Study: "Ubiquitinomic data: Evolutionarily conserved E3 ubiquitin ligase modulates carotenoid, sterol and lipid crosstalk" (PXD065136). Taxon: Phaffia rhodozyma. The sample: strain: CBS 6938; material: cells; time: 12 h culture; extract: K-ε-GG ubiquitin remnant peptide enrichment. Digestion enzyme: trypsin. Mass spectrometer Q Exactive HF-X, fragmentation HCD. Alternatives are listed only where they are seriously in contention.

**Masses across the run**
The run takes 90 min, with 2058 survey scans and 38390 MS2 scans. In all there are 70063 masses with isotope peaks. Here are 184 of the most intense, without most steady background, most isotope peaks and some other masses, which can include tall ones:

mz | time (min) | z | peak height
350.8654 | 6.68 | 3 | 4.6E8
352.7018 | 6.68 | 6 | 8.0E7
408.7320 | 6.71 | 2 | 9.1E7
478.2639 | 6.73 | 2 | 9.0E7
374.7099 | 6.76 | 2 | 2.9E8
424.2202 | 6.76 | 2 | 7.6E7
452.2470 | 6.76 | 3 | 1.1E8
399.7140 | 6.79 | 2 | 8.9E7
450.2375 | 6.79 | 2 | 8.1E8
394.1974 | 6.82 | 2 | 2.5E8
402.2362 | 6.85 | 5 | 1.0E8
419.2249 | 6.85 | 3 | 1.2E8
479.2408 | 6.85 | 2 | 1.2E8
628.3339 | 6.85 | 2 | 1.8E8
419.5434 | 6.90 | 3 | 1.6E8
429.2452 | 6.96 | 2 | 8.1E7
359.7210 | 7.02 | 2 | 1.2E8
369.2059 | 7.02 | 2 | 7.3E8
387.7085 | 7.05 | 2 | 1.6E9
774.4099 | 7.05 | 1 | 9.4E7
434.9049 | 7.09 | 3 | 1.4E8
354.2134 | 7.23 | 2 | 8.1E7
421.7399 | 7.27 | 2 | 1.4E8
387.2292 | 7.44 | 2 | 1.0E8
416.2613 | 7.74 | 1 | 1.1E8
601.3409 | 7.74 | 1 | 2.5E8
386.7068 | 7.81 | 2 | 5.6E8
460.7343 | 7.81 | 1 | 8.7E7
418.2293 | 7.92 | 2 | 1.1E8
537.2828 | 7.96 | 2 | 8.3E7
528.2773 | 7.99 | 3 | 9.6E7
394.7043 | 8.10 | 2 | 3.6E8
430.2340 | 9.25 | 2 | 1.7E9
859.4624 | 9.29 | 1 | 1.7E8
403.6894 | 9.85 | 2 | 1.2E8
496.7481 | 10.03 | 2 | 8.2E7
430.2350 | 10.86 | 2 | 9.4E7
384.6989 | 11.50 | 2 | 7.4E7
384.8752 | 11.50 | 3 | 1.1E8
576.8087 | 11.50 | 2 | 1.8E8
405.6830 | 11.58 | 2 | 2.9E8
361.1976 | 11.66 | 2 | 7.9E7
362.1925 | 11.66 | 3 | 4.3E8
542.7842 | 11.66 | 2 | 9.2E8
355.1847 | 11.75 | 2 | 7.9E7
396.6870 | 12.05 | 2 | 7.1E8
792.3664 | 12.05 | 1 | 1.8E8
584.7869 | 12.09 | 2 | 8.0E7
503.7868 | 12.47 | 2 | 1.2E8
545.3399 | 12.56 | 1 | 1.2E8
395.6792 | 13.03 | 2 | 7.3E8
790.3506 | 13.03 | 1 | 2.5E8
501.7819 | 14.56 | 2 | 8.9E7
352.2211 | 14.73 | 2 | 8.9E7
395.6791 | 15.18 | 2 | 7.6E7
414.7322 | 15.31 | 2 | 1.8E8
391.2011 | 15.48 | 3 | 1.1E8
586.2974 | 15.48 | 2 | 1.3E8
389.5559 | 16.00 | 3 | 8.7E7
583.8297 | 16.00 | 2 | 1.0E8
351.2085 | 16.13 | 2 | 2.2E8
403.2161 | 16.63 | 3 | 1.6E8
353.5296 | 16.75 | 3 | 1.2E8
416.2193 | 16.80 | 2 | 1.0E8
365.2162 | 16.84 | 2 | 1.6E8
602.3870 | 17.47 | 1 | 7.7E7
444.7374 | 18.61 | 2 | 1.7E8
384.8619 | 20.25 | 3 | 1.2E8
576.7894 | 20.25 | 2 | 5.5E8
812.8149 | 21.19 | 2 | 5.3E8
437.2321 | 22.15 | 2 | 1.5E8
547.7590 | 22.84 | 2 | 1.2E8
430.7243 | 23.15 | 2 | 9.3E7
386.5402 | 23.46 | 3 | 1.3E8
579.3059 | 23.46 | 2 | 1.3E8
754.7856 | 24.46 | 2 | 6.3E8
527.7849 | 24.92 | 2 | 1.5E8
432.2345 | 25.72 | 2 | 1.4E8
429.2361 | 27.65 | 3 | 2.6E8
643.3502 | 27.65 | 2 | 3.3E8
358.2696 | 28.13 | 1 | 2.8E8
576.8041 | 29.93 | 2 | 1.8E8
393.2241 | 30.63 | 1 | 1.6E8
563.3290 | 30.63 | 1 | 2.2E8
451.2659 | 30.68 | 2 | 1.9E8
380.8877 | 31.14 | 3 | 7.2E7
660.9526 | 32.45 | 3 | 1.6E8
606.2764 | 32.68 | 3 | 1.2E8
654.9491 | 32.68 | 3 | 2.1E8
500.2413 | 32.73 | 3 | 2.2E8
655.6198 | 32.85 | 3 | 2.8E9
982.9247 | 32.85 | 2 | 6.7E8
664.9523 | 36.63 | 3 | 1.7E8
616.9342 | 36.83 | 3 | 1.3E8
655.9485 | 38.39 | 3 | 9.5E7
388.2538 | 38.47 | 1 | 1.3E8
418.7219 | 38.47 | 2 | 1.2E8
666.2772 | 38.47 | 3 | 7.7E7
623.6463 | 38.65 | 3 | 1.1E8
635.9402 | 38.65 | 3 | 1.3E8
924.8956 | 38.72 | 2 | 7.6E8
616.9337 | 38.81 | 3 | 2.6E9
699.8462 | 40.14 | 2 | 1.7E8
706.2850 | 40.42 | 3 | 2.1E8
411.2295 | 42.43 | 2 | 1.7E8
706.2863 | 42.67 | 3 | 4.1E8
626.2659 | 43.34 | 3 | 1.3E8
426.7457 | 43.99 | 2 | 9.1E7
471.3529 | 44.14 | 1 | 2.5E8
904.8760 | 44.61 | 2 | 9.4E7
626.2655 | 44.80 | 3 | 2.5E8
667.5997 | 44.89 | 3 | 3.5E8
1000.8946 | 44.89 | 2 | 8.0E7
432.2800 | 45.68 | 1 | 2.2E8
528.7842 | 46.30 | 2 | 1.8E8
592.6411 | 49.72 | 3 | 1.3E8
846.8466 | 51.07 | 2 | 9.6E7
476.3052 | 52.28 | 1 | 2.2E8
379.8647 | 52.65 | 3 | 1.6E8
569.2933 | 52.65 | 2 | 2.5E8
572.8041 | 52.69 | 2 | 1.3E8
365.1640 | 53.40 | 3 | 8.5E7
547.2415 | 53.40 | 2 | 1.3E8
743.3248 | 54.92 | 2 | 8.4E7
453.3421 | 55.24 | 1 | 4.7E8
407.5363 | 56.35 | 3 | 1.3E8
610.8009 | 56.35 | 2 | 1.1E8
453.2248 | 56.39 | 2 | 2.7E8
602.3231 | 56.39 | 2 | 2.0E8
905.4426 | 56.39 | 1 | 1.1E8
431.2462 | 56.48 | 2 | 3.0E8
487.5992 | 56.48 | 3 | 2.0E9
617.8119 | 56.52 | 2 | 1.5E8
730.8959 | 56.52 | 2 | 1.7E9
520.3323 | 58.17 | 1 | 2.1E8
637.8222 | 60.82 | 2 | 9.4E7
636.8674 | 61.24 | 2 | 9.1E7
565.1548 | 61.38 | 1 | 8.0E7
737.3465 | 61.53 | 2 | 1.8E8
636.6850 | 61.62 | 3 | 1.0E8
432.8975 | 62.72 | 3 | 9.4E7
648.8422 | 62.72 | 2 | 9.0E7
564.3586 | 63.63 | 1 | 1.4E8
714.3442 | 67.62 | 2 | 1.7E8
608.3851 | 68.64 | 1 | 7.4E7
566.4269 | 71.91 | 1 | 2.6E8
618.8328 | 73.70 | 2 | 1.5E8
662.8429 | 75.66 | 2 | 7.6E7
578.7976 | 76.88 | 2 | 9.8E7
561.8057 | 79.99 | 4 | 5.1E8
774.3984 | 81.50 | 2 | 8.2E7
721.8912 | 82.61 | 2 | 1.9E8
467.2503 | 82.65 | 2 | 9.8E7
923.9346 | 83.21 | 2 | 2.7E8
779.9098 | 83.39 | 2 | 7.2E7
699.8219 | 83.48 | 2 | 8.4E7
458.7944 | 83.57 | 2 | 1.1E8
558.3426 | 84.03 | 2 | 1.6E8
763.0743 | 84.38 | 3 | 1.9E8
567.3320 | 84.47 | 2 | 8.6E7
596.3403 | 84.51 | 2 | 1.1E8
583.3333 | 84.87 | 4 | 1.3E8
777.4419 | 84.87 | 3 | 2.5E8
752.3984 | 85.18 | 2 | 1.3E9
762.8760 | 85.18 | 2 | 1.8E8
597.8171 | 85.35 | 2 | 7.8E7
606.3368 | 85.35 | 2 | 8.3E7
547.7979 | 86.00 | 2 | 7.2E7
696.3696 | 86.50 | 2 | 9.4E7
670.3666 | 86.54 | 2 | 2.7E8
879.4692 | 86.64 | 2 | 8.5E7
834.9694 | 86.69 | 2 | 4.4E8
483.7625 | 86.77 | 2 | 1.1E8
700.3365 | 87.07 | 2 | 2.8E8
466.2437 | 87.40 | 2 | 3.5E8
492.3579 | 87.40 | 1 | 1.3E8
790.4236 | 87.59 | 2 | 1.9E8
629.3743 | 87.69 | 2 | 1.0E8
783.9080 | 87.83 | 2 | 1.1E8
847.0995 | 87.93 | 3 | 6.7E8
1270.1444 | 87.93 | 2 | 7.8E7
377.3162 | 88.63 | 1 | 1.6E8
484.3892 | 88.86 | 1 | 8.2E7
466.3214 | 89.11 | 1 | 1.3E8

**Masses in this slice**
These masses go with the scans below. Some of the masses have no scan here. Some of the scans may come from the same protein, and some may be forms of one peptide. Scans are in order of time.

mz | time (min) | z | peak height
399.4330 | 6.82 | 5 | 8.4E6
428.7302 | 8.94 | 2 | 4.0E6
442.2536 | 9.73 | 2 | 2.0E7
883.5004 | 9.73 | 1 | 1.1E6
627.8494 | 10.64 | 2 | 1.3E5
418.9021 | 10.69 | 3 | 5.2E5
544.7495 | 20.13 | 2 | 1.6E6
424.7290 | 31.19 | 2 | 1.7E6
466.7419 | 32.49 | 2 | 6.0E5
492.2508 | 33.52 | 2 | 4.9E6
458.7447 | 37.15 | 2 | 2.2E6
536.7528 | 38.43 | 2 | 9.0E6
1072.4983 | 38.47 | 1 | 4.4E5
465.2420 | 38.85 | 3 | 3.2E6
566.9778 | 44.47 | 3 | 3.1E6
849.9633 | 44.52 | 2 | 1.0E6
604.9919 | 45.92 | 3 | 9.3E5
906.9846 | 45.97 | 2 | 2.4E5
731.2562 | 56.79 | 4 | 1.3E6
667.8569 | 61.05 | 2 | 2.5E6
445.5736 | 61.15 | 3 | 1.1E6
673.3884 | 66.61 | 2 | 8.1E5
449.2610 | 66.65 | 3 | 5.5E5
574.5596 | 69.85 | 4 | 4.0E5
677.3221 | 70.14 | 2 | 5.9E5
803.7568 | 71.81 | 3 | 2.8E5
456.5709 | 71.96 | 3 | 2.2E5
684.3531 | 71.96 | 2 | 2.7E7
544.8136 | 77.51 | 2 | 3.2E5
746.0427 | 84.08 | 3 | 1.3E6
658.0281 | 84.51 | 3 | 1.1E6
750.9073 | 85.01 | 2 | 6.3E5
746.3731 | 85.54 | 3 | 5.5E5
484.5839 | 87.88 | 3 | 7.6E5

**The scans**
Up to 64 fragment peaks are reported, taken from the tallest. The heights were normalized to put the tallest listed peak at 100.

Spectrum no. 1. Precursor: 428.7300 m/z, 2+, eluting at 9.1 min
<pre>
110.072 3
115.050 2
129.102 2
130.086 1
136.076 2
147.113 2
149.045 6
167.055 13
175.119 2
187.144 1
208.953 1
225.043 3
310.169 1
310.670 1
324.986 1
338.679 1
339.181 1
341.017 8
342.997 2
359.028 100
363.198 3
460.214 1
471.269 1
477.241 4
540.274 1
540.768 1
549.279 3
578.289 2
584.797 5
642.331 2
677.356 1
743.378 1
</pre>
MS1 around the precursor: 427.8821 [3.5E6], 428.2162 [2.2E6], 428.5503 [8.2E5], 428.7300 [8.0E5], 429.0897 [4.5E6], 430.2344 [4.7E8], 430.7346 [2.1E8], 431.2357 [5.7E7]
Matched peaks:
mz,ion
147.113,y(1)
129.102,y(1)-18
130.086,y(1)-17
110.072,H immonium
Best candidate: HGSVDTLK, 60%
Protein: Ammonium-dependent carbamoyl phosphate synthetase (A0A0F7SR08, Phaffia rhodozyma), if the peptide is right

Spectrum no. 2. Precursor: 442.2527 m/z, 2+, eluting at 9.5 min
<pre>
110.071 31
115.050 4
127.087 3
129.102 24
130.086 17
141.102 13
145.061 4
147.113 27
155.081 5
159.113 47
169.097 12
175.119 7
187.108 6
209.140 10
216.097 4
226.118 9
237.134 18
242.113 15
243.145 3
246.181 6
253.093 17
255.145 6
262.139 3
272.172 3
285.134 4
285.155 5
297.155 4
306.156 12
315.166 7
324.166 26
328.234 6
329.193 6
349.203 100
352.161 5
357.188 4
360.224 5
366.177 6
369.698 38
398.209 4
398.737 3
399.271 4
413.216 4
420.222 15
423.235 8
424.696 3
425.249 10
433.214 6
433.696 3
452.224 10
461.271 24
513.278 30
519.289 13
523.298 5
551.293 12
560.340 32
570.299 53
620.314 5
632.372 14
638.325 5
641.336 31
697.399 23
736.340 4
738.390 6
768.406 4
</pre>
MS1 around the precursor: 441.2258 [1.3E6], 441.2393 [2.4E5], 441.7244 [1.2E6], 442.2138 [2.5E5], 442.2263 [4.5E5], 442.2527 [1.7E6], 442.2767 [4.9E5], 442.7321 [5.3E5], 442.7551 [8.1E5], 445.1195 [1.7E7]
Matched peaks:
mz,ion
147.113,y(1)
246.181,y(2)
360.224,y(3)
461.271,y(4)
560.340,y(5)
697.399,y(6)
349.203,y(6)(2+)
398.737,y(7)(2+)
187.108,b(2)
324.166,b(3)
423.235,b(4)
638.325,b(6)
129.102,y(1)-18
130.086,y(1)-17
169.097,b(2)-18
306.156,b(3)-18
620.314,b(6)-18
159.113,a(2)
209.140,internal VH-28
216.097,internal TN
237.134,internal VH
297.155,internal VTN-18
315.166,internal VTN
452.224,internal HVTN
110.071,H immonium
Best candidate: SVHVTNVK, 99%
Protein: Ammonium-dependent carbamoyl phosphate synthetase (A0A0F7SR08, Phaffia rhodozyma)

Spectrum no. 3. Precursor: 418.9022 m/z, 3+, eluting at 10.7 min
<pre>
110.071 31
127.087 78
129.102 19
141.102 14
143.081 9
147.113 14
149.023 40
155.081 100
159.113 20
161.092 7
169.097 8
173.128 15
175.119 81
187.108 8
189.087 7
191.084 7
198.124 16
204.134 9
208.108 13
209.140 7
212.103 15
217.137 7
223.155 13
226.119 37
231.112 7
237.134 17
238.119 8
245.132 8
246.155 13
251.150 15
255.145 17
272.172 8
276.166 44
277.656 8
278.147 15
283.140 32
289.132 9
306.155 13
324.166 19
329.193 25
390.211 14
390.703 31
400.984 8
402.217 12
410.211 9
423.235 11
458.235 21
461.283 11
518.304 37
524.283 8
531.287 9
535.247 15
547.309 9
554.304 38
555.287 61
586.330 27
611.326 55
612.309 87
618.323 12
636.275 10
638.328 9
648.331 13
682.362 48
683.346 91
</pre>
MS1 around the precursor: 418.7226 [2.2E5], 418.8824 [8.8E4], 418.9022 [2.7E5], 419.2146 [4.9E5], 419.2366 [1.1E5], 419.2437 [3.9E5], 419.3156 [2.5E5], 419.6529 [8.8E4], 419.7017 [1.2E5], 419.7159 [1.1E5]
Relative to scan 2, this peptide measures about 371.19 Da heavier. Shared peaks include scan 2's b(2), b(3), b(4) and b(6). Moved by the same mass: scan 2's y(1) to 518.304 (y(3) here).
Matched peaks:
mz,ion
175.119,y(1)
276.166,y(2)
518.304,y(3)
187.108,b(2)
324.166,b(3)
423.235,b(4)
524.283,b(5)
638.328,b(6)
169.097,b(2)-18
306.155,b(3)-18
159.113,a(2)
110.071,H immonium
Best candidate: SVHVTNVK(+114.04)TR, 99%
Protein: Ammonium-dependent carbamoyl phosphate synthetase (A0A0F7SR08, Phaffia rhodozyma)

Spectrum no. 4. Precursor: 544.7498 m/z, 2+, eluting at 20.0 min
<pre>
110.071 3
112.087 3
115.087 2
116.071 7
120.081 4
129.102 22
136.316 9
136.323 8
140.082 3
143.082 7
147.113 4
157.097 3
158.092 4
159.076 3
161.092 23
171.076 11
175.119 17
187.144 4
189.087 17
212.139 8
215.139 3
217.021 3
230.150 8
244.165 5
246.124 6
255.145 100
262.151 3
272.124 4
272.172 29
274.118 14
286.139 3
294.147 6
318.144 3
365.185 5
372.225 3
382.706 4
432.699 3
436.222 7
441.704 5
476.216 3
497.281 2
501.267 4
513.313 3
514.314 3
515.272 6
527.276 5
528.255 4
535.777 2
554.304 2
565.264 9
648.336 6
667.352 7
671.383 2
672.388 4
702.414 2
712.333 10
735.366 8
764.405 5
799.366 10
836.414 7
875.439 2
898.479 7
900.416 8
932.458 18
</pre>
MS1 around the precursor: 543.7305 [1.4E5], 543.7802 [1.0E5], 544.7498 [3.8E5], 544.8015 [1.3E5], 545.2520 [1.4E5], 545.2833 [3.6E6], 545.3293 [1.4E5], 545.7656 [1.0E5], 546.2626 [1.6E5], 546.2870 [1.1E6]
Matched peaks:
mz,ion
147.113,y(1)
294.147,y(2)
365.185,y(3)
436.222,y(4)
565.264,y(5)
712.333,y(6)
799.366,y(7)
900.416,y(8)
189.087,b(2)
129.102,y(1)-18
230.150,y(2)-64
372.225,y(4)-64
501.267,y(5)-64
648.336,y(6)-64
735.366,y(7)-64
836.414,y(8)-64
441.704,y(8)-18(2+)
171.076,b(2)-18
272.124,b(3)-18
161.092,a(2)
120.081,F immonium
Best candidate: TSTSFEAAM(+15.99)K, 99%
Protein: Ammonium-dependent carbamoyl phosphate synthetase (A0A0F7SR08, Phaffia rhodozyma)

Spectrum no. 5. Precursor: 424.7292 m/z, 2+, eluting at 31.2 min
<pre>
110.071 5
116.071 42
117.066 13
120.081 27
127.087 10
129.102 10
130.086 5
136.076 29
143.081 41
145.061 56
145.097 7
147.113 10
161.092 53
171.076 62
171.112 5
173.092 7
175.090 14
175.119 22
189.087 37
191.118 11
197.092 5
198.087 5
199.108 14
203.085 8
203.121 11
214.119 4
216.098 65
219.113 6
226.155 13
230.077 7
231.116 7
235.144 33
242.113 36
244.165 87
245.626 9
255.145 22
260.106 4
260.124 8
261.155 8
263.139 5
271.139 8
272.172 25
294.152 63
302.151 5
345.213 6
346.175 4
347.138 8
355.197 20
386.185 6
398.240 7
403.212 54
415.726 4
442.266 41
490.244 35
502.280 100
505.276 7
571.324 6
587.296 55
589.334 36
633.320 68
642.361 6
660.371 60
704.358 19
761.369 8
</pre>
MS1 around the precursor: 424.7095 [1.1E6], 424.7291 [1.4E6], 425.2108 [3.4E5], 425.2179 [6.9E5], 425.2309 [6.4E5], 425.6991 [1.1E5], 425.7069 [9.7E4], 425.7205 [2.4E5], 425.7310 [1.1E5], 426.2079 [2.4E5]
Matched peaks:
mz,ion
147.113,y(1)
244.165,y(2)
345.213,y(3)
442.266,y(4)
589.334,y(5)
660.371,y(6)
189.087,b(2)
260.124,b(3)
129.102,y(1)-18
130.086,y(1)-17
226.155,y(2)-18
571.324,y(5)-18
642.361,y(6)-18
171.076,b(2)-18
242.113,b(3)-18
161.092,a(2)
415.726,precursor-18(2+)
346.175,internal FPT
120.081,F immonium
Best candidate: STAFPTPK, 99%
Protein: Ammonium-dependent carbamoyl phosphate synthetase (A0A0F7SR08, Phaffia rhodozyma)
Probable co-eluting peptide: SGAMVMPR, charge 2, m/z 424.71; its peaks: b(2) 145.061, y(1) 175.119, b(3) 216.098, y(2) 272.172, b(4) 347.138, y(3) 403.212, y(4) 502.280, y(5) 633.320, y(6) 704.358

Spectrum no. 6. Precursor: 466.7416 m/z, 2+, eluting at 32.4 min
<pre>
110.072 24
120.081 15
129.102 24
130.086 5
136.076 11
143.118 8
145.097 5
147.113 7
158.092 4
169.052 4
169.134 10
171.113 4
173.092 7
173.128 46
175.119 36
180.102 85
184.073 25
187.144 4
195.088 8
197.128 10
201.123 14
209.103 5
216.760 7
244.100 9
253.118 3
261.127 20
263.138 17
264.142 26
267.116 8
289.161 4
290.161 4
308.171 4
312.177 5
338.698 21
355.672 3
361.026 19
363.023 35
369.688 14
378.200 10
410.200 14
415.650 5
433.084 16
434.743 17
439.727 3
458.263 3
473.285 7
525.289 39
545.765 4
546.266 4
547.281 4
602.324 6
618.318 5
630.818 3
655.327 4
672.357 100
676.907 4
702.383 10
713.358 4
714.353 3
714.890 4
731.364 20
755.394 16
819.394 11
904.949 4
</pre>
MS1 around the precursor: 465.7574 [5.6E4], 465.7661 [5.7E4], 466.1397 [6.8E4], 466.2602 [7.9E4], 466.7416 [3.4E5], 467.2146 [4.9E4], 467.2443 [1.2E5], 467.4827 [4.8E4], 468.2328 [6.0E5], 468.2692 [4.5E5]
Matched peaks:
mz,ion
175.119,y(1)
312.177,y(2)
525.289,y(5)
672.357,y(6)
819.394,y(7)
410.200,y(7)(2+)
261.127,b(2)
158.092,y(1)-17
655.327,y(6)-17
755.394,y(7)-64
378.200,y(7)-64(2+)
197.128,b(2)-64
434.743,precursor-64(2+)
110.072,H immonium
120.081,F immonium
Best candidate: IM(+15.99)FGGVHR, 99%
Protein: Ammonium-dependent carbamoyl phosphate synthetase (A0A0F7SR08, Phaffia rhodozyma)

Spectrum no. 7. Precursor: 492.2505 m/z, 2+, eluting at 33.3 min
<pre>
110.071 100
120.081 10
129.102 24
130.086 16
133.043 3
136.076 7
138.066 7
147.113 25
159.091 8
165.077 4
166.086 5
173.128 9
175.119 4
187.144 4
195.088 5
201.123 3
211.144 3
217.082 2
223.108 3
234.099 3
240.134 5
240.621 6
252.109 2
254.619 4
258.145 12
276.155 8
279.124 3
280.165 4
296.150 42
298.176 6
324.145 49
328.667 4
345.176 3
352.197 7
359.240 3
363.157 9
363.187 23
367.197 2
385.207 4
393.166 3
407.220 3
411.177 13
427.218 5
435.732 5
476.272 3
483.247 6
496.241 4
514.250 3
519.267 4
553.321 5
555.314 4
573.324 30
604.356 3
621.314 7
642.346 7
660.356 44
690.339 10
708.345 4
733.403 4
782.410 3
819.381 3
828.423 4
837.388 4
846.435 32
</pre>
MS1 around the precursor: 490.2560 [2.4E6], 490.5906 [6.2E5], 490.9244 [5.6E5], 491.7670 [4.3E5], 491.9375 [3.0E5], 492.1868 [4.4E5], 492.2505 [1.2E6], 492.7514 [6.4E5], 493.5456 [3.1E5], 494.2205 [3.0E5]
Matched peaks:
mz,ion
147.113,y(1)
276.155,y(2)
363.187,y(3)
476.272,y(4)
573.324,y(5)
660.356,y(6)
846.435,y(7)
324.145,b(2)
411.177,b(3)
254.619,b(4)(2+)
621.314,b(5)
708.345,b(6)
837.388,b(7)
129.102,y(1)-18
130.086,y(1)-17
258.145,y(2)-18
345.176,y(3)-18
555.314,y(5)-18
642.346,y(6)-18
828.423,y(7)-18
393.166,b(3)-18
690.339,b(6)-18
819.381,b(7)-18
296.150,a(2)
483.247,precursor-18(2+)
173.128,internal LS-28
201.123,internal LS
211.144,internal PL
217.082,internal SE
280.165,internal SPL-18
298.176,internal SPL
385.207,internal SPLS
427.218,internal PLSE
110.071,H immonium
159.091,W immonium
Best candidate: HWSPLSEK, 99%
Protein: Ammonium-dependent carbamoyl phosphate synthetase (A0A0F7SR08, Phaffia rhodozyma)

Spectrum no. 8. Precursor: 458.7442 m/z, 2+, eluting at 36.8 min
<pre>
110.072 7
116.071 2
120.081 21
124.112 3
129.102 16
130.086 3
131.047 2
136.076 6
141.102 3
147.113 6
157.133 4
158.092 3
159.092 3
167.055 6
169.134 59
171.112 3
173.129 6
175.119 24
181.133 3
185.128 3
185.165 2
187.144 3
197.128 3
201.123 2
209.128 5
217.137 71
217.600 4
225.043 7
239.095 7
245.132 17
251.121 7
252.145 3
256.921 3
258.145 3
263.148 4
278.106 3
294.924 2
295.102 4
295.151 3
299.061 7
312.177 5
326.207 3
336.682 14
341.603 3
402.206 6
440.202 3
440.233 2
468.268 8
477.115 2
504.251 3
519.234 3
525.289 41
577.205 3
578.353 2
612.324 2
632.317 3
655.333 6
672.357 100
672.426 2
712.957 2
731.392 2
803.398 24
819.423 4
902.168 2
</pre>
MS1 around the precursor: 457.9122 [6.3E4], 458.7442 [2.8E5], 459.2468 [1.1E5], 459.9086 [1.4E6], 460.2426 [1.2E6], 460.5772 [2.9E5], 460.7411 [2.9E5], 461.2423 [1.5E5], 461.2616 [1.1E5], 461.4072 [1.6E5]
Against scan 6, the neutral mass is about 15.99 Da lighter. Recurring here: scan 6's y(1), y(2), y(5) and y(6). Moved by the same mass, divided by the ion's charge: that scan's b(2) to 245.132, y(7) to 803.398, y(7)(2+) to 402.206.
Matched peaks:
mz,ion
175.119,y(1)
312.177,y(2)
468.268,y(4)
525.289,y(5)
263.148,y(5)(2+)
672.357,y(6)
336.682,y(6)(2+)
803.398,y(7)
402.206,y(7)(2+)
245.132,b(2)
158.092,y(1)-17
295.151,y(2)-17
655.333,y(6)-17
217.137,a(2)
110.072,H immonium
120.081,F immonium
Best candidate: IMFGGVHR, 99%
Protein: Ammonium-dependent carbamoyl phosphate synthetase (A0A0F7SR08, Phaffia rhodozyma)

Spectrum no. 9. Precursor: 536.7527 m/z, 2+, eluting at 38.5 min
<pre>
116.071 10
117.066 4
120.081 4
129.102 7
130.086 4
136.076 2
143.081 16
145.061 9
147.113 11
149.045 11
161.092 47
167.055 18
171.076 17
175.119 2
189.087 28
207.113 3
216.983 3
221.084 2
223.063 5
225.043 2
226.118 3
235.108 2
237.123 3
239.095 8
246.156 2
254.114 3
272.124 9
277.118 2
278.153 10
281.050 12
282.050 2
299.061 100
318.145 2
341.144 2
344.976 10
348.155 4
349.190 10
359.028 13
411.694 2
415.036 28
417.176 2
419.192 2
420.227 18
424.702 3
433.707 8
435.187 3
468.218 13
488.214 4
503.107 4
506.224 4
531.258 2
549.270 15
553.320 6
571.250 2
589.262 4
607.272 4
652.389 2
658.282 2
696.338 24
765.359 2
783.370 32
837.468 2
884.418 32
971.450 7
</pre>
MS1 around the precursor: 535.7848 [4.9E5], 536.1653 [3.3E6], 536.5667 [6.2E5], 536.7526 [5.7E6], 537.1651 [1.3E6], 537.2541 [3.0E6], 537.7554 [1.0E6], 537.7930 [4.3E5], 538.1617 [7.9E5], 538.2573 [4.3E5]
Relative to scan 4, the neutral mass is about 15.99 Da lighter. Shared peaks include scan 4's b(2) and y(1). Shifted by that mass: scan 4's y(2) to 278.153, y(3) to 349.190, y(4) to 420.227, y(5) to 549.270, y(6) to 696.338.
Matched peaks:
mz,ion
147.113,y(1)
278.153,y(2)
349.190,y(3)
420.227,y(4)
549.270,y(5)
696.338,y(6)
783.370,y(7)
884.418,y(8)
971.450,y(9)
189.087,b(2)
129.102,y(1)-18
130.086,y(1)-17
531.258,y(5)-18
765.359,y(7)-18
433.707,y(8)-18(2+)
171.076,b(2)-18
272.124,b(3)-18
506.224,b(5)-18
161.092,a(2)
143.081,internal AA
207.113,internal SF-28
235.108,internal SF
277.118,internal FE
348.155,internal FEA
419.192,internal FEAA
435.187,internal SFEA
120.081,F immonium
Best candidate: TSTSFEAAMK, 99%
Protein: Ammonium-dependent carbamoyl phosphate synthetase (A0A0F7SR08, Phaffia rhodozyma)

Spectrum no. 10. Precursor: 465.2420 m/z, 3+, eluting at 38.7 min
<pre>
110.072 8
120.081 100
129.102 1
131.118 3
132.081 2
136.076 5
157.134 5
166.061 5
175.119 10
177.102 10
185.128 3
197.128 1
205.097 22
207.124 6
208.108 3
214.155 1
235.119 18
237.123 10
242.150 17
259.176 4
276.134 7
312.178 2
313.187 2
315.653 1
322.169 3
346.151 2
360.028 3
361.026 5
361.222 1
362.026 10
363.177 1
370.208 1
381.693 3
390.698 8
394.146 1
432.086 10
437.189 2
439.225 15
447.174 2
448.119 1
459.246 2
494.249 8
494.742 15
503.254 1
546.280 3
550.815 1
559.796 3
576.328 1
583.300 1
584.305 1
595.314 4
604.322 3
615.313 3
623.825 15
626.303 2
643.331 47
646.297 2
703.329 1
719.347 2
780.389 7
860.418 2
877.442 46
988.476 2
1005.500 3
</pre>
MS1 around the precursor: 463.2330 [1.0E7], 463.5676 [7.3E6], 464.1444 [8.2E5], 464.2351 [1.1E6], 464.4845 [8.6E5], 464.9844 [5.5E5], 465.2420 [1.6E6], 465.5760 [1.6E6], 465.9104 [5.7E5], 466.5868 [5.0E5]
Matched peaks:
mz,ion
175.119,y(1)
312.178,y(2)
459.246,y(3)
546.280,y(4)
643.331,y(5)
322.169,y(5)(2+)
780.389,y(6)
390.698,y(6)(2+)
877.442,y(7)
439.225,y(7)(2+)
1005.500,y(8)
503.254,y(8)(2+)
559.796,y(9)(2+)
595.314,y(10)(2+)
623.825,y(11)(2+)
205.097,b(2)
276.134,b(3)
626.303,y(5)-17
381.693,y(6)-18(2+)
860.418,y(7)-17
988.476,y(8)-17
494.249,y(8)-18(2+)
494.742,y(8)-17(2+)
615.313,y(11)-17(2+)
177.102,a(2)
157.134,internal AI-28
185.128,internal AI
207.124,internal PH-28
214.155,internal IQ-28
235.119,internal PH
242.150,internal IQ
313.187,internal AIQ
363.177,internal QPH
370.208,internal GAIQ
703.329,internal PHPSFH
110.072,H immonium
120.081,F immonium
Best candidate: FGAIQPHPSFHR, 99%
Protein: Ammonium-dependent carbamoyl phosphate synthetase (A0A0F7SR08, Phaffia rhodozyma)

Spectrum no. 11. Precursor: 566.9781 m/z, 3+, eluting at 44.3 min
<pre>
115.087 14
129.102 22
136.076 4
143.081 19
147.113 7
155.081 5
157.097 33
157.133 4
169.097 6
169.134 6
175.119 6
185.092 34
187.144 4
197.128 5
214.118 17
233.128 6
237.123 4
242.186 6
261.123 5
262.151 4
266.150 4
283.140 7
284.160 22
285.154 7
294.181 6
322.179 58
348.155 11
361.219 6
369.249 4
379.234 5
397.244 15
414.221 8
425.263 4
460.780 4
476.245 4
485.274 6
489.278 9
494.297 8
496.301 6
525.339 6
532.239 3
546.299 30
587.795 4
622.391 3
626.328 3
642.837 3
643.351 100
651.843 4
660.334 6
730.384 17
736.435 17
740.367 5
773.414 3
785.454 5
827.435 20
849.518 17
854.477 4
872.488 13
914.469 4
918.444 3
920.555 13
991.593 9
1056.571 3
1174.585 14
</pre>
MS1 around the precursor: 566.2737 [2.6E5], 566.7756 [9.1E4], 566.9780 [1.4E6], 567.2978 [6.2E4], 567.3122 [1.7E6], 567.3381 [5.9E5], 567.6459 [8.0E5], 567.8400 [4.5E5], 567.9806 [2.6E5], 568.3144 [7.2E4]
Matched peaks:
mz,ion
175.119,y(1)
262.151,y(2)
361.219,y(3)
489.278,y(4)
546.299,y(5)
643.351,y(6)
322.179,y(6)(2+)
730.384,y(7)
827.435,y(8)
414.221,y(8)(2+)
914.469,y(9)
1174.585,y(11)
587.795,y(11)(2+)
651.843,y(12)(2+)
185.092,b(2)
284.160,b(3)
397.244,b(4)
525.339,b(5)
622.391,b(6)
785.454,b(7)
872.488,b(8)
485.274,b(9)(2+)
1056.571,b(10)
626.328,y(6)-17
642.837,y(12)-18(2+)
266.150,b(3)-18
379.234,b(4)-18
854.477,b(8)-18
157.097,a(2)
369.249,a(4)
155.081,internal PG
169.134,internal PV-28
197.128,internal PV
233.128,internal PY-28
242.186,internal LK
261.123,internal PY
283.140,internal PGQ
285.154,internal GQV
348.155,internal PYS
532.239,internal PYSPS
136.076,Y immonium
Best candidate: SPVLKPYSPSPGQVSR, 99%
Protein: Ammonium-dependent carbamoyl phosphate synthetase (A0A0F7SR08, Phaffia rhodozyma)

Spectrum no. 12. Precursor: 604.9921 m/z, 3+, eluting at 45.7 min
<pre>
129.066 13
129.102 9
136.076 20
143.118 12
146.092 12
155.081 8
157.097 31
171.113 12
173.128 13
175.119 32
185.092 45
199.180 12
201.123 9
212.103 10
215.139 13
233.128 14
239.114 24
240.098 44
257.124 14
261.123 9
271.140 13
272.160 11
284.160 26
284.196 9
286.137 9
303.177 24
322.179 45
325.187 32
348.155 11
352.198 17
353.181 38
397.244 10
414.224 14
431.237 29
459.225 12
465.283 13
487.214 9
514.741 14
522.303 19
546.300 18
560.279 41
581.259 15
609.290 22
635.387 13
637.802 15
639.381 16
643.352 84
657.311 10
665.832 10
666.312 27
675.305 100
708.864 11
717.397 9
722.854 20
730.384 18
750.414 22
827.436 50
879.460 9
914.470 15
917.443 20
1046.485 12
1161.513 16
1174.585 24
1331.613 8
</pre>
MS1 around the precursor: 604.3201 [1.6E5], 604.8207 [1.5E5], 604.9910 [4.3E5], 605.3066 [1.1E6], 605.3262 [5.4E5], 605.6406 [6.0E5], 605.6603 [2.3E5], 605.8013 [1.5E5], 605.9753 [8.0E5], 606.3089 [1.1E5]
Relative to scan 11, the neutral mass is about 114.04 Da heavier. Recurring here: that scan's y(5), y(6), y(6)(2+), y(7), y(8), y(8)(2+), y(9) and y(11). Shifted by that mass, divided by the ion's charge: scan 11's b(5) to 639.381, y(12)(2+) to 708.864.
Matched peaks:
mz,ion
175.119,y(1)
546.300,y(5)
643.352,y(6)
322.179,y(6)(2+)
730.384,y(7)
827.436,y(8)
414.224,y(8)(2+)
914.470,y(9)
1174.585,y(11)
708.864,y(12)(2+)
185.092,b(2)
284.160,b(3)
397.244,b(4)
639.381,b(5)
157.097,a(2)
348.155,internal PYS
136.076,Y immonium
Best candidate: SPVLK(+114.04)PYSPSPGQVSR, 99%
Protein: Ammonium-dependent carbamoyl phosphate synthetase (A0A0F7SR08, Phaffia rhodozyma)

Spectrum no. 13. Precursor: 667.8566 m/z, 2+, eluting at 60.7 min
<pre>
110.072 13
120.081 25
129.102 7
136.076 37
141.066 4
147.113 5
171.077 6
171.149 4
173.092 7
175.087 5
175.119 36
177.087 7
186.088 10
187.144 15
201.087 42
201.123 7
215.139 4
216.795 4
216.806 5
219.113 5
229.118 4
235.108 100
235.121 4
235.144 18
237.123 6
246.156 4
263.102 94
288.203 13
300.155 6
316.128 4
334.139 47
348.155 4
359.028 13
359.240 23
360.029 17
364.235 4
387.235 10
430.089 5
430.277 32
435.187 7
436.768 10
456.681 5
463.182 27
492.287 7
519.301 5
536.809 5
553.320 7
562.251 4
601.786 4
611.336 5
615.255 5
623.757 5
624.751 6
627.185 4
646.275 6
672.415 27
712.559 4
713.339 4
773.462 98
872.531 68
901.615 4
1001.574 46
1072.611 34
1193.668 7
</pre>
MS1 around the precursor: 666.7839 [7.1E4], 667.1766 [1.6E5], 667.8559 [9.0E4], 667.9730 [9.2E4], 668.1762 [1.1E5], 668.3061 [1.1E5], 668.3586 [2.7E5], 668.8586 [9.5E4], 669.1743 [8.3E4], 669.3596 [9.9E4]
Matched peaks:
mz,ion
175.119,y(1)
288.203,y(2)
359.240,y(3)
430.277,y(4)
672.415,y(5)
773.462,y(6)
387.235,y(6)(2+)
872.531,y(7)
436.768,y(7)(2+)
1001.574,y(8)
1072.611,y(9)
536.809,y(9)(2+)
263.102,b(2)
334.139,b(3)
463.182,b(4)
562.251,b(5)
492.287,y(8)-18(2+)
316.128,b(3)-18
235.108,a(2)
435.187,a(4)
173.092,internal AE-28
201.087,internal AE
201.123,internal VT
219.113,internal FA
229.118,internal EV
300.155,internal AEV
348.155,internal FAE
120.081,F immonium
Best candidate: DFAEVTK(+114.04)AAIR, 99%
Protein: Ammonium-dependent carbamoyl phosphate synthetase (A0A0F7SR08, Phaffia rhodozyma)

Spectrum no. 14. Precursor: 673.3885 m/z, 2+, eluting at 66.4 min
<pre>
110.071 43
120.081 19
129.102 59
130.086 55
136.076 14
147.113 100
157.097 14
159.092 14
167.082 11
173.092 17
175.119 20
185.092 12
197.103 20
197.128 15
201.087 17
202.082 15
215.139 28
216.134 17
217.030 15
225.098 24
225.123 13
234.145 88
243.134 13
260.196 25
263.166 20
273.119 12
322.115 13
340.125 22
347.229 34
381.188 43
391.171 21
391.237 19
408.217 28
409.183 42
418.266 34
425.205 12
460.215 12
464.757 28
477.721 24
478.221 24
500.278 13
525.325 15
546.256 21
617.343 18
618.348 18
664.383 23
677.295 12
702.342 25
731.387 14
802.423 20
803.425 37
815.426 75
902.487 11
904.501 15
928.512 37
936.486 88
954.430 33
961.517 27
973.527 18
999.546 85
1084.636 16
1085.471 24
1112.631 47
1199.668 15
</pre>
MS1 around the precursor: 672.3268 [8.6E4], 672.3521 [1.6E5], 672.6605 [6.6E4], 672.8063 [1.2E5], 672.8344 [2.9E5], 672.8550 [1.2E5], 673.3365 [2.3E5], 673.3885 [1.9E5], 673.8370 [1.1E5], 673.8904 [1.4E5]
Matched peaks:
mz,ion
147.113,y(1)
234.145,y(2)
347.229,y(3)
418.266,y(4)
460.215,b(4)
702.342,b(6)
815.426,b(7)
408.217,b(7)(2+)
928.512,b(8)
464.757,b(8)(2+)
999.546,b(9)
500.278,b(9)(2+)
1112.631,b(10)
1199.668,b(11)
129.102,y(1)-18
130.086,y(1)-17
216.134,y(2)-18
1084.636,a(10)
664.383,precursor-18(2+)
215.139,internal IE-28
225.123,internal IE-18
243.134,internal IE
Best candidate: TRSDIELIALSK, 99%
Protein: Ammonium-dependent carbamoyl phosphate synthetase (A0A0F7SR08, Phaffia rhodozyma)

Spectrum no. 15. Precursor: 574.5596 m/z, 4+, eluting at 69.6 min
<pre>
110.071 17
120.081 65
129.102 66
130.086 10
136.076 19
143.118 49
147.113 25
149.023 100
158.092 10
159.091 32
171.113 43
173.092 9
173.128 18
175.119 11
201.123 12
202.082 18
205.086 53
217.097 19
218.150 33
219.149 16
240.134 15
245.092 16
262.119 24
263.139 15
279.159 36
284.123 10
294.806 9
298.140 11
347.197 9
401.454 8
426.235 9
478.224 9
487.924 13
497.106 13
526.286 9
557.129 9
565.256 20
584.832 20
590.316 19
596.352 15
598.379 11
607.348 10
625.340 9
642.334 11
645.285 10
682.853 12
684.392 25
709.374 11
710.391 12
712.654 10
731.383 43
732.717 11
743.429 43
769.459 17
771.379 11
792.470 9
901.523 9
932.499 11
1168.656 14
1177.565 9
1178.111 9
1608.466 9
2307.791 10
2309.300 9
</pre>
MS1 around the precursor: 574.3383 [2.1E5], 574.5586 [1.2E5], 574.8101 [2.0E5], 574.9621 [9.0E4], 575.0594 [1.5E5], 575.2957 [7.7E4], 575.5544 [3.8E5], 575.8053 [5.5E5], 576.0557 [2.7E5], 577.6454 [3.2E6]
Matched peaks:
mz,ion
147.113,y(1)
218.150,y(2)
743.429,y(7)
1168.656,y(11)
584.832,y(11)(2+)
642.334,y(18)(3+)
732.717,y(21)(3+)
171.113,b(2)
129.102,y(1)-18
130.086,y(1)-17
201.123,y(2)-17
143.118,a(2)
298.140,internal PAE
426.235,internal PAEK
526.286,internal PIVTD
110.071,H immonium
120.081,F immonium
159.091,W immonium
Best candidate: VATVSGHFAAWPAEKPIVTDAK, 90%
Protein: Ammonium-dependent carbamoyl phosphate synthetase (A0A0F7SR08, Phaffia rhodozyma)

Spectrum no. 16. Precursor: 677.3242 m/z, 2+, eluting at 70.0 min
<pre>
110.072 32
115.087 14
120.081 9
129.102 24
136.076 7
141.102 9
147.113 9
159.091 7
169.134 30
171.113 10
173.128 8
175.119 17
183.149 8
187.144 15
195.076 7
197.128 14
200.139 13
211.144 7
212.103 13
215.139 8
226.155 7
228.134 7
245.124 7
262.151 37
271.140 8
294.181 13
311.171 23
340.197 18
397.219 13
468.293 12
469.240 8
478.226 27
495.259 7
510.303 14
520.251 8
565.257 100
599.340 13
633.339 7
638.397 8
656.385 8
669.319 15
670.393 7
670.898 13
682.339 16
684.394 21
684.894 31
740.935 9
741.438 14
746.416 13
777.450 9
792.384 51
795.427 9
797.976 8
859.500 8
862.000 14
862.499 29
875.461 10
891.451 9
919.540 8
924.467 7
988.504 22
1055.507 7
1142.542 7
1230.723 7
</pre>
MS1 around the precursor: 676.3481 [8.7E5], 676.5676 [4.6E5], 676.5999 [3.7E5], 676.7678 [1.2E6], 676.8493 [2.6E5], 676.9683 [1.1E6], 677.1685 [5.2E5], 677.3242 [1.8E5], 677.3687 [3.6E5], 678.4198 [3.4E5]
Matched peaks:
mz,ion
147.113,y(1)
294.181,y(2)
682.339,y(6)
795.427,y(7)
924.467,y(8)
1055.507,y(9)
1142.542,y(10)
212.103,b(2)
129.102,y(1)-18
195.076,b(2)-17
271.140,a(3)
120.081,F immonium
Best candidate: NPSMEISSVDFK, 90%
Protein: Ammonium-dependent carbamoyl phosphate synthetase (A0A0F7SR08, Phaffia rhodozyma)

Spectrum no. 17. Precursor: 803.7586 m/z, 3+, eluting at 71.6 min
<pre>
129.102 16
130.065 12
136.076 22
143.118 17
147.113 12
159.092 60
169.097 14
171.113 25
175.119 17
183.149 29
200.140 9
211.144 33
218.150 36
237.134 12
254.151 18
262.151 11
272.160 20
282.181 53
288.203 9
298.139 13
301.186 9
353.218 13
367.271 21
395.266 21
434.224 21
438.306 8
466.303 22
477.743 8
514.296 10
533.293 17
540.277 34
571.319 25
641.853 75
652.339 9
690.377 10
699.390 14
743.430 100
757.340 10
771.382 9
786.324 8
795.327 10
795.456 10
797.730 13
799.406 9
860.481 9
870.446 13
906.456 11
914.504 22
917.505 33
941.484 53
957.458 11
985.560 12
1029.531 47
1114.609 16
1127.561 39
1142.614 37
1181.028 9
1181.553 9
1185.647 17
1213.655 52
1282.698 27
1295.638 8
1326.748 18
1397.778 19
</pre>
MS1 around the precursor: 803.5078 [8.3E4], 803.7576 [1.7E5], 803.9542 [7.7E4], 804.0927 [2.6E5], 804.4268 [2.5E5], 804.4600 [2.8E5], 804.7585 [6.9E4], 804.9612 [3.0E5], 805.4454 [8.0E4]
Against scan 15, the neutral mass is about 114.04 Da heavier. Recurring here: that scan's b(2), y(1), y(2) and y(7). Moved by the same mass, divided by the ion's charge: that scan's y(11) to 1282.698, y(11)(2+) to 641.853.
Matched peaks:
mz,ion
147.113,y(1)
218.150,y(2)
434.224,y(4)
533.293,y(5)
743.430,y(7)
985.560,y(8)
1114.609,y(9)
1185.647,y(10)
1282.698,y(11)
641.853,y(11)(2+)
171.113,b(2)
272.160,b(3)
652.339,b(7)
799.406,b(8)
870.446,b(9)
941.484,b(10)
1127.561,b(11)
129.102,y(1)-18
200.140,y(2)-18
254.151,b(3)-18
353.218,b(4)-18
143.118,a(2)
169.097,internal PA
183.149,internal PI-28
211.144,internal PI
298.139,internal PAE
540.277,internal PAEK(+114.04)
159.092,W immonium
Best candidate: VATVSGHFAAWPAEK(+114.04)PIVTDAK, 99%
Protein: Ammonium-dependent carbamoyl phosphate synthetase (A0A0F7SR08, Phaffia rhodozyma)

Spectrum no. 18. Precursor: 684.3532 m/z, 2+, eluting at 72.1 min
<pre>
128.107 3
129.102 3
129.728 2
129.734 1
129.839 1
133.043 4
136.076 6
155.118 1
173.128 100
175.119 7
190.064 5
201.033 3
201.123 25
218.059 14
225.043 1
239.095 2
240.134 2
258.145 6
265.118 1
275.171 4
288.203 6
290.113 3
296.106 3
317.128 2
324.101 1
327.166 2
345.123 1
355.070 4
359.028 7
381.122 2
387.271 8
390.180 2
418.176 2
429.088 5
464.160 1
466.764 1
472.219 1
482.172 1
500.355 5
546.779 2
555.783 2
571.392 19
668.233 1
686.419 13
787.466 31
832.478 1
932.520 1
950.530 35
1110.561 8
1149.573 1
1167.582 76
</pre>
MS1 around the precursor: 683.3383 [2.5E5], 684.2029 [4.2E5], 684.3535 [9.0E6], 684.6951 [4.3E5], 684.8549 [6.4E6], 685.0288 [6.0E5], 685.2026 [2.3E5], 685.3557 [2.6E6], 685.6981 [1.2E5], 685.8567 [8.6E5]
Matched peaks:
mz,ion
175.119,y(1)
288.203,y(2)
387.271,y(3)
500.355,y(4)
571.392,y(5)
686.419,y(6)
787.466,y(7)
950.530,y(8)
1110.561,y(9)
555.783,y(9)(2+)
1167.582,y(10)
201.123,b(2)
258.145,b(3)
418.176,b(4)
932.520,y(8)-18
466.764,y(8)-18(2+)
546.779,y(9)-18(2+)
1149.573,y(10)-18
240.134,b(3)-18
173.128,a(2)
390.180,a(4)
190.064,internal GC(+57.02)-28
218.059,internal GC(+57.02)
265.118,internal YT
296.106,internal C(+57.02)Y-28
317.128,internal VGC(+57.02)
324.101,internal C(+57.02)Y
381.122,internal GC(+57.02)Y
482.172,internal GC(+57.02)YT
133.043,C(cam) immonium
136.076,Y immonium
Best candidate: TVGC(+57.02)YTDAIVLR, 99%
Protein: Ammonium-dependent carbamoyl phosphate synthetase (A0A0F7SR08, Phaffia rhodozyma)

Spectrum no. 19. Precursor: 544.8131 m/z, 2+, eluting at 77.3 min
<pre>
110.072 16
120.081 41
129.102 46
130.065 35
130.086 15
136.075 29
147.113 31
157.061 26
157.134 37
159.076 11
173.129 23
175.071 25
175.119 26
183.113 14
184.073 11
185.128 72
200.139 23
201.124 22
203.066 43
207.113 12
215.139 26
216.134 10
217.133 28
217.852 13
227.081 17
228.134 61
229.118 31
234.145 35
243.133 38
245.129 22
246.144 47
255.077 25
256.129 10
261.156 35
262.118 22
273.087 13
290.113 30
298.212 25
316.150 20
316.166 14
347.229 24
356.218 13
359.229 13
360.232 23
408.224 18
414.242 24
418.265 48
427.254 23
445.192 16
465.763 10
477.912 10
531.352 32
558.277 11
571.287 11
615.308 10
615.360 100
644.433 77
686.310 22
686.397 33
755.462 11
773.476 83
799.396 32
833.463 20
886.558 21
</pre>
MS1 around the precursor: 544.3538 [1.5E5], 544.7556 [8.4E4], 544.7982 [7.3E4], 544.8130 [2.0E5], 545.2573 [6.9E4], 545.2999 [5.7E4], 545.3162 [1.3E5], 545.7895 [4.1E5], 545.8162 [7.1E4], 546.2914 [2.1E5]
Relative to scan 14, this peptide measures about 257.15 Da lighter. Shared peaks include scan 14's y(1), y(2), y(3) and y(4). Moved by the same mass: that scan's b(4) to 203.066 (b(2) here), b(6) to 445.192 (b(4) here), b(7) to 558.277 (b(5) here).
Matched peaks:
mz,ion
147.113,y(1)
234.145,y(2)
347.229,y(3)
418.265,y(4)
531.352,y(5)
644.433,y(6)
773.476,y(7)
886.558,y(8)
203.066,b(2)
316.150,b(3)
445.192,b(4)
558.277,b(5)
129.102,y(1)-18
130.086,y(1)-17
216.134,y(2)-18
755.462,y(7)-18
175.071,a(2)
298.212,internal LIA
356.218,internal IEL
427.254,internal ELIA
Best candidate: SDIELIALSK, 99%
Protein: Ammonium-dependent carbamoyl phosphate synthetase (A0A0F7SR08, Phaffia rhodozyma)
Probable co-eluting peptide: TGPFAPFPVR, charge 2, m/z 544.80; its peaks: b(2) 159.076, y(1) 175.119, b(3) 256.129, b(6) 571.287, y(5) 615.360, y(6) 686.397, y(7) 833.463

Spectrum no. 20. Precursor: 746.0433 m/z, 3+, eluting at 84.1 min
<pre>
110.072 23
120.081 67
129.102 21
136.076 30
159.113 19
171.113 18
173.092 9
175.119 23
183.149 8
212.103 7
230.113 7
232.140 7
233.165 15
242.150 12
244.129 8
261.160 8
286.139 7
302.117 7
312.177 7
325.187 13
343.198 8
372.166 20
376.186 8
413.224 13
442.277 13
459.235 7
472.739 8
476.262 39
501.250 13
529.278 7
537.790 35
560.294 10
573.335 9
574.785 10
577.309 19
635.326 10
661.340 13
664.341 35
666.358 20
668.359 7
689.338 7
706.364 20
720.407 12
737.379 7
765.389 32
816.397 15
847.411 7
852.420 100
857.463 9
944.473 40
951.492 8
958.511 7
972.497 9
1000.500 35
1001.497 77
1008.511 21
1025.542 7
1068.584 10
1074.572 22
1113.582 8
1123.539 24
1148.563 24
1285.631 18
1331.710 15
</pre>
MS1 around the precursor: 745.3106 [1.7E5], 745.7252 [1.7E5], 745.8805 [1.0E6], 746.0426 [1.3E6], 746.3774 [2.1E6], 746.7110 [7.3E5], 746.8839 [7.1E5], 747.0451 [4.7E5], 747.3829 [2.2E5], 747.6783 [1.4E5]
Matched peaks:
mz,ion
175.119,y(1)
232.140,y(2)
476.262,y(4)
577.309,y(5)
664.341,y(6)
765.389,y(7)
852.420,y(8)
951.492,y(9)
1008.511,y(10)
1123.539,y(11)
635.326,b(6)
706.364,b(7)
1000.500,b(9)
1113.582,b(10)
1285.631,b(12)
459.235,y(4)-17
689.338,b(7)-17
233.165,internal FI-28
244.129,internal GVS
261.160,internal FI
286.139,internal IDG
376.186,internal FID
110.072,H immonium
120.081,F immonium
Best candidate: VVHNGQAFFIDGVSTSTPFGR, 99%
Protein: Ammonium-dependent carbamoyl phosphate synthetase (A0A0F7SR08, Phaffia rhodozyma)

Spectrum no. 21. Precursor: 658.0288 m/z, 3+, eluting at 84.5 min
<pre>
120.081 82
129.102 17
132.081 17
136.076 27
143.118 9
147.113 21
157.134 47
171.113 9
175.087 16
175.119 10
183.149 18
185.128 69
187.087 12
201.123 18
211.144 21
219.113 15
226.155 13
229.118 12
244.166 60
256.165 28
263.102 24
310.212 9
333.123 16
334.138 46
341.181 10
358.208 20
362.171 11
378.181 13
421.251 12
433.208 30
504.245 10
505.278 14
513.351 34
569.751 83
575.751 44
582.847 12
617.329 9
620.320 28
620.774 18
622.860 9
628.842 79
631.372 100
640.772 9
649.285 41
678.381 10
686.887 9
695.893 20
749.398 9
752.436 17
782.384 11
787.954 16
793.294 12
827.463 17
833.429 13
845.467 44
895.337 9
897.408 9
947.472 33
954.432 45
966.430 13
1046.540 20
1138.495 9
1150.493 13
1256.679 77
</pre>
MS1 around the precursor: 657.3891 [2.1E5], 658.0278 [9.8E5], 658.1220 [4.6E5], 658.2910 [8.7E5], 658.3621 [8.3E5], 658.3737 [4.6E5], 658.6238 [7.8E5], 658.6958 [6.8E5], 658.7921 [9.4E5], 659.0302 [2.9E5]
Matched peaks:
mz,ion
147.113,y(1)
378.181,y(3)
620.320,y(4)
833.429,y(6)
947.472,y(7)
1046.540,y(8)
1256.679,y(10)
628.842,y(10)(2+)
678.381,y(11)(2+)
185.128,b(2)
617.329,b(6)
129.102,y(1)-18
201.123,y(2)-17
157.134,a(2)
310.212,internal VPL
334.138,internal DFA
362.171,internal VDF
433.208,internal AVDF
120.081,F immonium
Best candidate: LAVDFAVPLVNNVK(+114.04)C(+57.02)AK, 99%
Protein: Ammonium-dependent carbamoyl phosphate synthetase (A0A0F7SR08, Phaffia rhodozyma)

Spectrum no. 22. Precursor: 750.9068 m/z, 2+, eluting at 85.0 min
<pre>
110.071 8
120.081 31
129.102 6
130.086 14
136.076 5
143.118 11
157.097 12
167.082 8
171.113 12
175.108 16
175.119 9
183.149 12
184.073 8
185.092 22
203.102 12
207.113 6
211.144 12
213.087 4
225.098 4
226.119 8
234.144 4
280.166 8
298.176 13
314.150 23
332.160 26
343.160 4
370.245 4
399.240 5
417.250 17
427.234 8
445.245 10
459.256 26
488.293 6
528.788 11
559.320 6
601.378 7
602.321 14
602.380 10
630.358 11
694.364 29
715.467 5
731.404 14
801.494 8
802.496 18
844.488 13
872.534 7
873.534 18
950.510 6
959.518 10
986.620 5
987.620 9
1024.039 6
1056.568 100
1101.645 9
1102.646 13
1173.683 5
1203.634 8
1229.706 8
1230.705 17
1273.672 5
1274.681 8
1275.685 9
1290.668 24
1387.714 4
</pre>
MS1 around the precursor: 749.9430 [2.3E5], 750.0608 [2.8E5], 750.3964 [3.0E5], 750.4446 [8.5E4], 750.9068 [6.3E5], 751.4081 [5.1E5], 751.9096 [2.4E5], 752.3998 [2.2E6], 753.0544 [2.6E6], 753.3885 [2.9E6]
Matched peaks:
mz,ion
175.119,y(1)
559.320,y(5)
630.358,y(6)
731.404,y(7)
844.488,y(8)
959.518,y(9)
1056.568,y(10)
528.788,y(10)(2+)
1203.634,y(11)
602.321,y(11)(2+)
1290.668,y(12)
1387.714,y(13)
694.364,y(13)(2+)
211.144,b(2)
298.176,b(3)
445.245,b(4)
280.166,b(3)-18
427.234,b(4)-18
183.149,a(2)
417.250,a(4)
143.118,internal AV-28
157.097,internal PS-28
167.082,internal PS-18
171.113,internal AV
185.092,internal PS
213.087,internal PD
314.150,internal PSF-18
332.160,internal PSF
120.081,F immonium
Best candidate: IPSFPDLTAVSTPR, 99%
Protein: Ammonium-dependent carbamoyl phosphate synthetase (A0A0F7SR08, Phaffia rhodozyma)

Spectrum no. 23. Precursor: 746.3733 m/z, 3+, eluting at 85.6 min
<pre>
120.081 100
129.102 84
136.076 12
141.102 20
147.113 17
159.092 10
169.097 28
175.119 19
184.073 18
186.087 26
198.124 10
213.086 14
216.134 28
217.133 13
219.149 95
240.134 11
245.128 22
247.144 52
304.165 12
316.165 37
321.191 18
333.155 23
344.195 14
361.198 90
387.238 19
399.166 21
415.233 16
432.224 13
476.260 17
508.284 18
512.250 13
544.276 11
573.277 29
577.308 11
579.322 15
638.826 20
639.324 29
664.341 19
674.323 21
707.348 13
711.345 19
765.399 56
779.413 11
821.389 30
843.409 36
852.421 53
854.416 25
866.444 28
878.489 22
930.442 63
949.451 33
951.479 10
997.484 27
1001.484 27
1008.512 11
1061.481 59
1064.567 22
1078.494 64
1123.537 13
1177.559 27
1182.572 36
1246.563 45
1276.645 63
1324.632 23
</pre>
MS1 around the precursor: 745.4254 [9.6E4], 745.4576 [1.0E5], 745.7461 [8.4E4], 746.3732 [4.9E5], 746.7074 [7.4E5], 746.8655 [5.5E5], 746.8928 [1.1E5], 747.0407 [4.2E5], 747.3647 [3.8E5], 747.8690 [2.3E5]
Against scan 20, this peptide measures about 0.99 Da heavier. Recurring here: scan 20's y(1), y(4), y(5), y(6), y(8), y(10) and y(11). Shifted by that mass: scan 20's b(7) to 707.348, b(9) to 1001.484.
Matched peaks:
mz,ion
175.119,y(1)
476.260,y(4)
577.308,y(5)
664.341,y(6)
852.421,y(8)
1008.512,y(10)
1123.537,y(11)
707.348,b(7)
854.416,b(8)
1001.484,b(9)
361.198,y(3)-18
120.081,F immonium
Best candidate: VVHN(+0.98)GQAFFIDGVSTSTPFGR, 85% or VVHNGQ(+0.98)AFFIDGVSTSTPFGR, 5%
The peaks do not settle the modification site.
Protein: Ammonium-dependent carbamoyl phosphate synthetase (A0A0F7SR08, Phaffia rhodozyma)

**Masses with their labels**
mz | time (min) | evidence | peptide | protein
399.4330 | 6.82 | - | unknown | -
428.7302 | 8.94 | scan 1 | HGSVDTLK (uncertain) | Ammonium-dependent carbamoyl phosphate synthetase (A0A0F7SR08), if the peptide is right
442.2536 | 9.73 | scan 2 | SVHVTNVK | Ammonium-dependent carbamoyl phosphate synthetase (A0A0F7SR08)
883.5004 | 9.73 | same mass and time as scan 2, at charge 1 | SVHVTNVK | Ammonium-dependent carbamoyl phosphate synthetase (A0A0F7SR08)
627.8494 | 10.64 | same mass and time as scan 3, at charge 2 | SVHVTNVK(+114.04)TR | Ammonium-dependent carbamoyl phosphate synthetase (A0A0F7SR08)
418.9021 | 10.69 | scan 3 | SVHVTNVK(+114.04)TR | Ammonium-dependent carbamoyl phosphate synthetase (A0A0F7SR08)
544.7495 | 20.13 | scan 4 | TSTSFEAAM(+15.99)K | Ammonium-dependent carbamoyl phosphate synthetase (A0A0F7SR08)
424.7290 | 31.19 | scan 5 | STAFPTPK | Ammonium-dependent carbamoyl phosphate synthetase (A0A0F7SR08)
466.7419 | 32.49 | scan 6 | IM(+15.99)FGGVHR | Ammonium-dependent carbamoyl phosphate synthetase (A0A0F7SR08)
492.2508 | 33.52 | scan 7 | HWSPLSEK | Ammonium-dependent carbamoyl phosphate synthetase (A0A0F7SR08)
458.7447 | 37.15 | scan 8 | IMFGGVHR | Ammonium-dependent carbamoyl phosphate synthetase (A0A0F7SR08)
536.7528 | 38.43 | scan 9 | TSTSFEAAMK | Ammonium-dependent carbamoyl phosphate synthetase (A0A0F7SR08)
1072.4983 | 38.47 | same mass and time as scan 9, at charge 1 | TSTSFEAAMK | Ammonium-dependent carbamoyl phosphate synthetase (A0A0F7SR08)
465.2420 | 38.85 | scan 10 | FGAIQPHPSFHR | Ammonium-dependent carbamoyl phosphate synthetase (A0A0F7SR08)
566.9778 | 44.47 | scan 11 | SPVLKPYSPSPGQVSR | Ammonium-dependent carbamoyl phosphate synthetase (A0A0F7SR08)
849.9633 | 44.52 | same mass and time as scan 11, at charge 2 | SPVLKPYSPSPGQVSR | Ammonium-dependent carbamoyl phosphate synthetase (A0A0F7SR08)
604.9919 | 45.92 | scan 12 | SPVLK(+114.04)PYSPSPGQVSR | Ammonium-dependent carbamoyl phosphate synthetase (A0A0F7SR08)
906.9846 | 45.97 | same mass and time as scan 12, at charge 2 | SPVLK(+114.04)PYSPSPGQVSR | Ammonium-dependent carbamoyl phosphate synthetase (A0A0F7SR08)
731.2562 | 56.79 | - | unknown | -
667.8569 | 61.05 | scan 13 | DFAEVTK(+114.04)AAIR | Ammonium-dependent carbamoyl phosphate synthetase (A0A0F7SR08)
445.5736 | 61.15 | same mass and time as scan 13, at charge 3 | DFAEVTK(+114.04)AAIR | Ammonium-dependent carbamoyl phosphate synthetase (A0A0F7SR08)
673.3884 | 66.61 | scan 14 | TRSDIELIALSK | Ammonium-dependent carbamoyl phosphate synthetase (A0A0F7SR08)
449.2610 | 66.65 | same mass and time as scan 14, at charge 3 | TRSDIELIALSK | Ammonium-dependent carbamoyl phosphate synthetase (A0A0F7SR08)
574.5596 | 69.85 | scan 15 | VATVSGHFAAWPAEKPIVTDAK | Ammonium-dependent carbamoyl phosphate synthetase (A0A0F7SR08)
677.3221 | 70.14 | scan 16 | NPSMEISSVDFK | Ammonium-dependent carbamoyl phosphate synthetase (A0A0F7SR08)
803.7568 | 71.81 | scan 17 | VATVSGHFAAWPAEK(+114.04)PIVTDAK | Ammonium-dependent carbamoyl phosphate synthetase (A0A0F7SR08)
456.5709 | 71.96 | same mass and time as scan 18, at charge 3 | TVGC(+57.02)YTDAIVLR | Ammonium-dependent carbamoyl phosphate synthetase (A0A0F7SR08)
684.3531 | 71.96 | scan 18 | TVGC(+57.02)YTDAIVLR | Ammonium-dependent carbamoyl phosphate synthetase (A0A0F7SR08)
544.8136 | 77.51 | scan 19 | SDIELIALSK | Ammonium-dependent carbamoyl phosphate synthetase (A0A0F7SR08)
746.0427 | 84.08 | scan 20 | VVHNGQAFFIDGVSTSTPFGR | Ammonium-dependent carbamoyl phosphate synthetase (A0A0F7SR08)
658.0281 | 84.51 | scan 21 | LAVDFAVPLVNNVK(+114.04)C(+57.02)AK | Ammonium-dependent carbamoyl phosphate synthetase (A0A0F7SR08)
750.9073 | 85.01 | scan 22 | IPSFPDLTAVSTPR | Ammonium-dependent carbamoyl phosphate synthetase (A0A0F7SR08)
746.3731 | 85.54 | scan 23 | VVHN(+0.98)GQAFFIDGVSTSTPFGR (site uncertain) | Ammonium-dependent carbamoyl phosphate synthetase (A0A0F7SR08)
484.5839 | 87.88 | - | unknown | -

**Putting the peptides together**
- Scans 2, 3, 4, 5, 6, 7, 8, 9, 10, 11, 12, 13, 14, 15, 16, 17, 18, 19, 20, 21, 22 and 23: 17 peptides of Ammonium-dependent carbamoyl phosphate synthetase (A0A0F7SR08, Phaffia rhodozyma). These scans cover residues 1582-1598, 1607-1618, 1646-1656, 1732-1753, 1770-1789, 1909-1953, 1994-2035, 2088-2097 and 2125-2136 of its 2335 residues. Scan 1 may belong here too.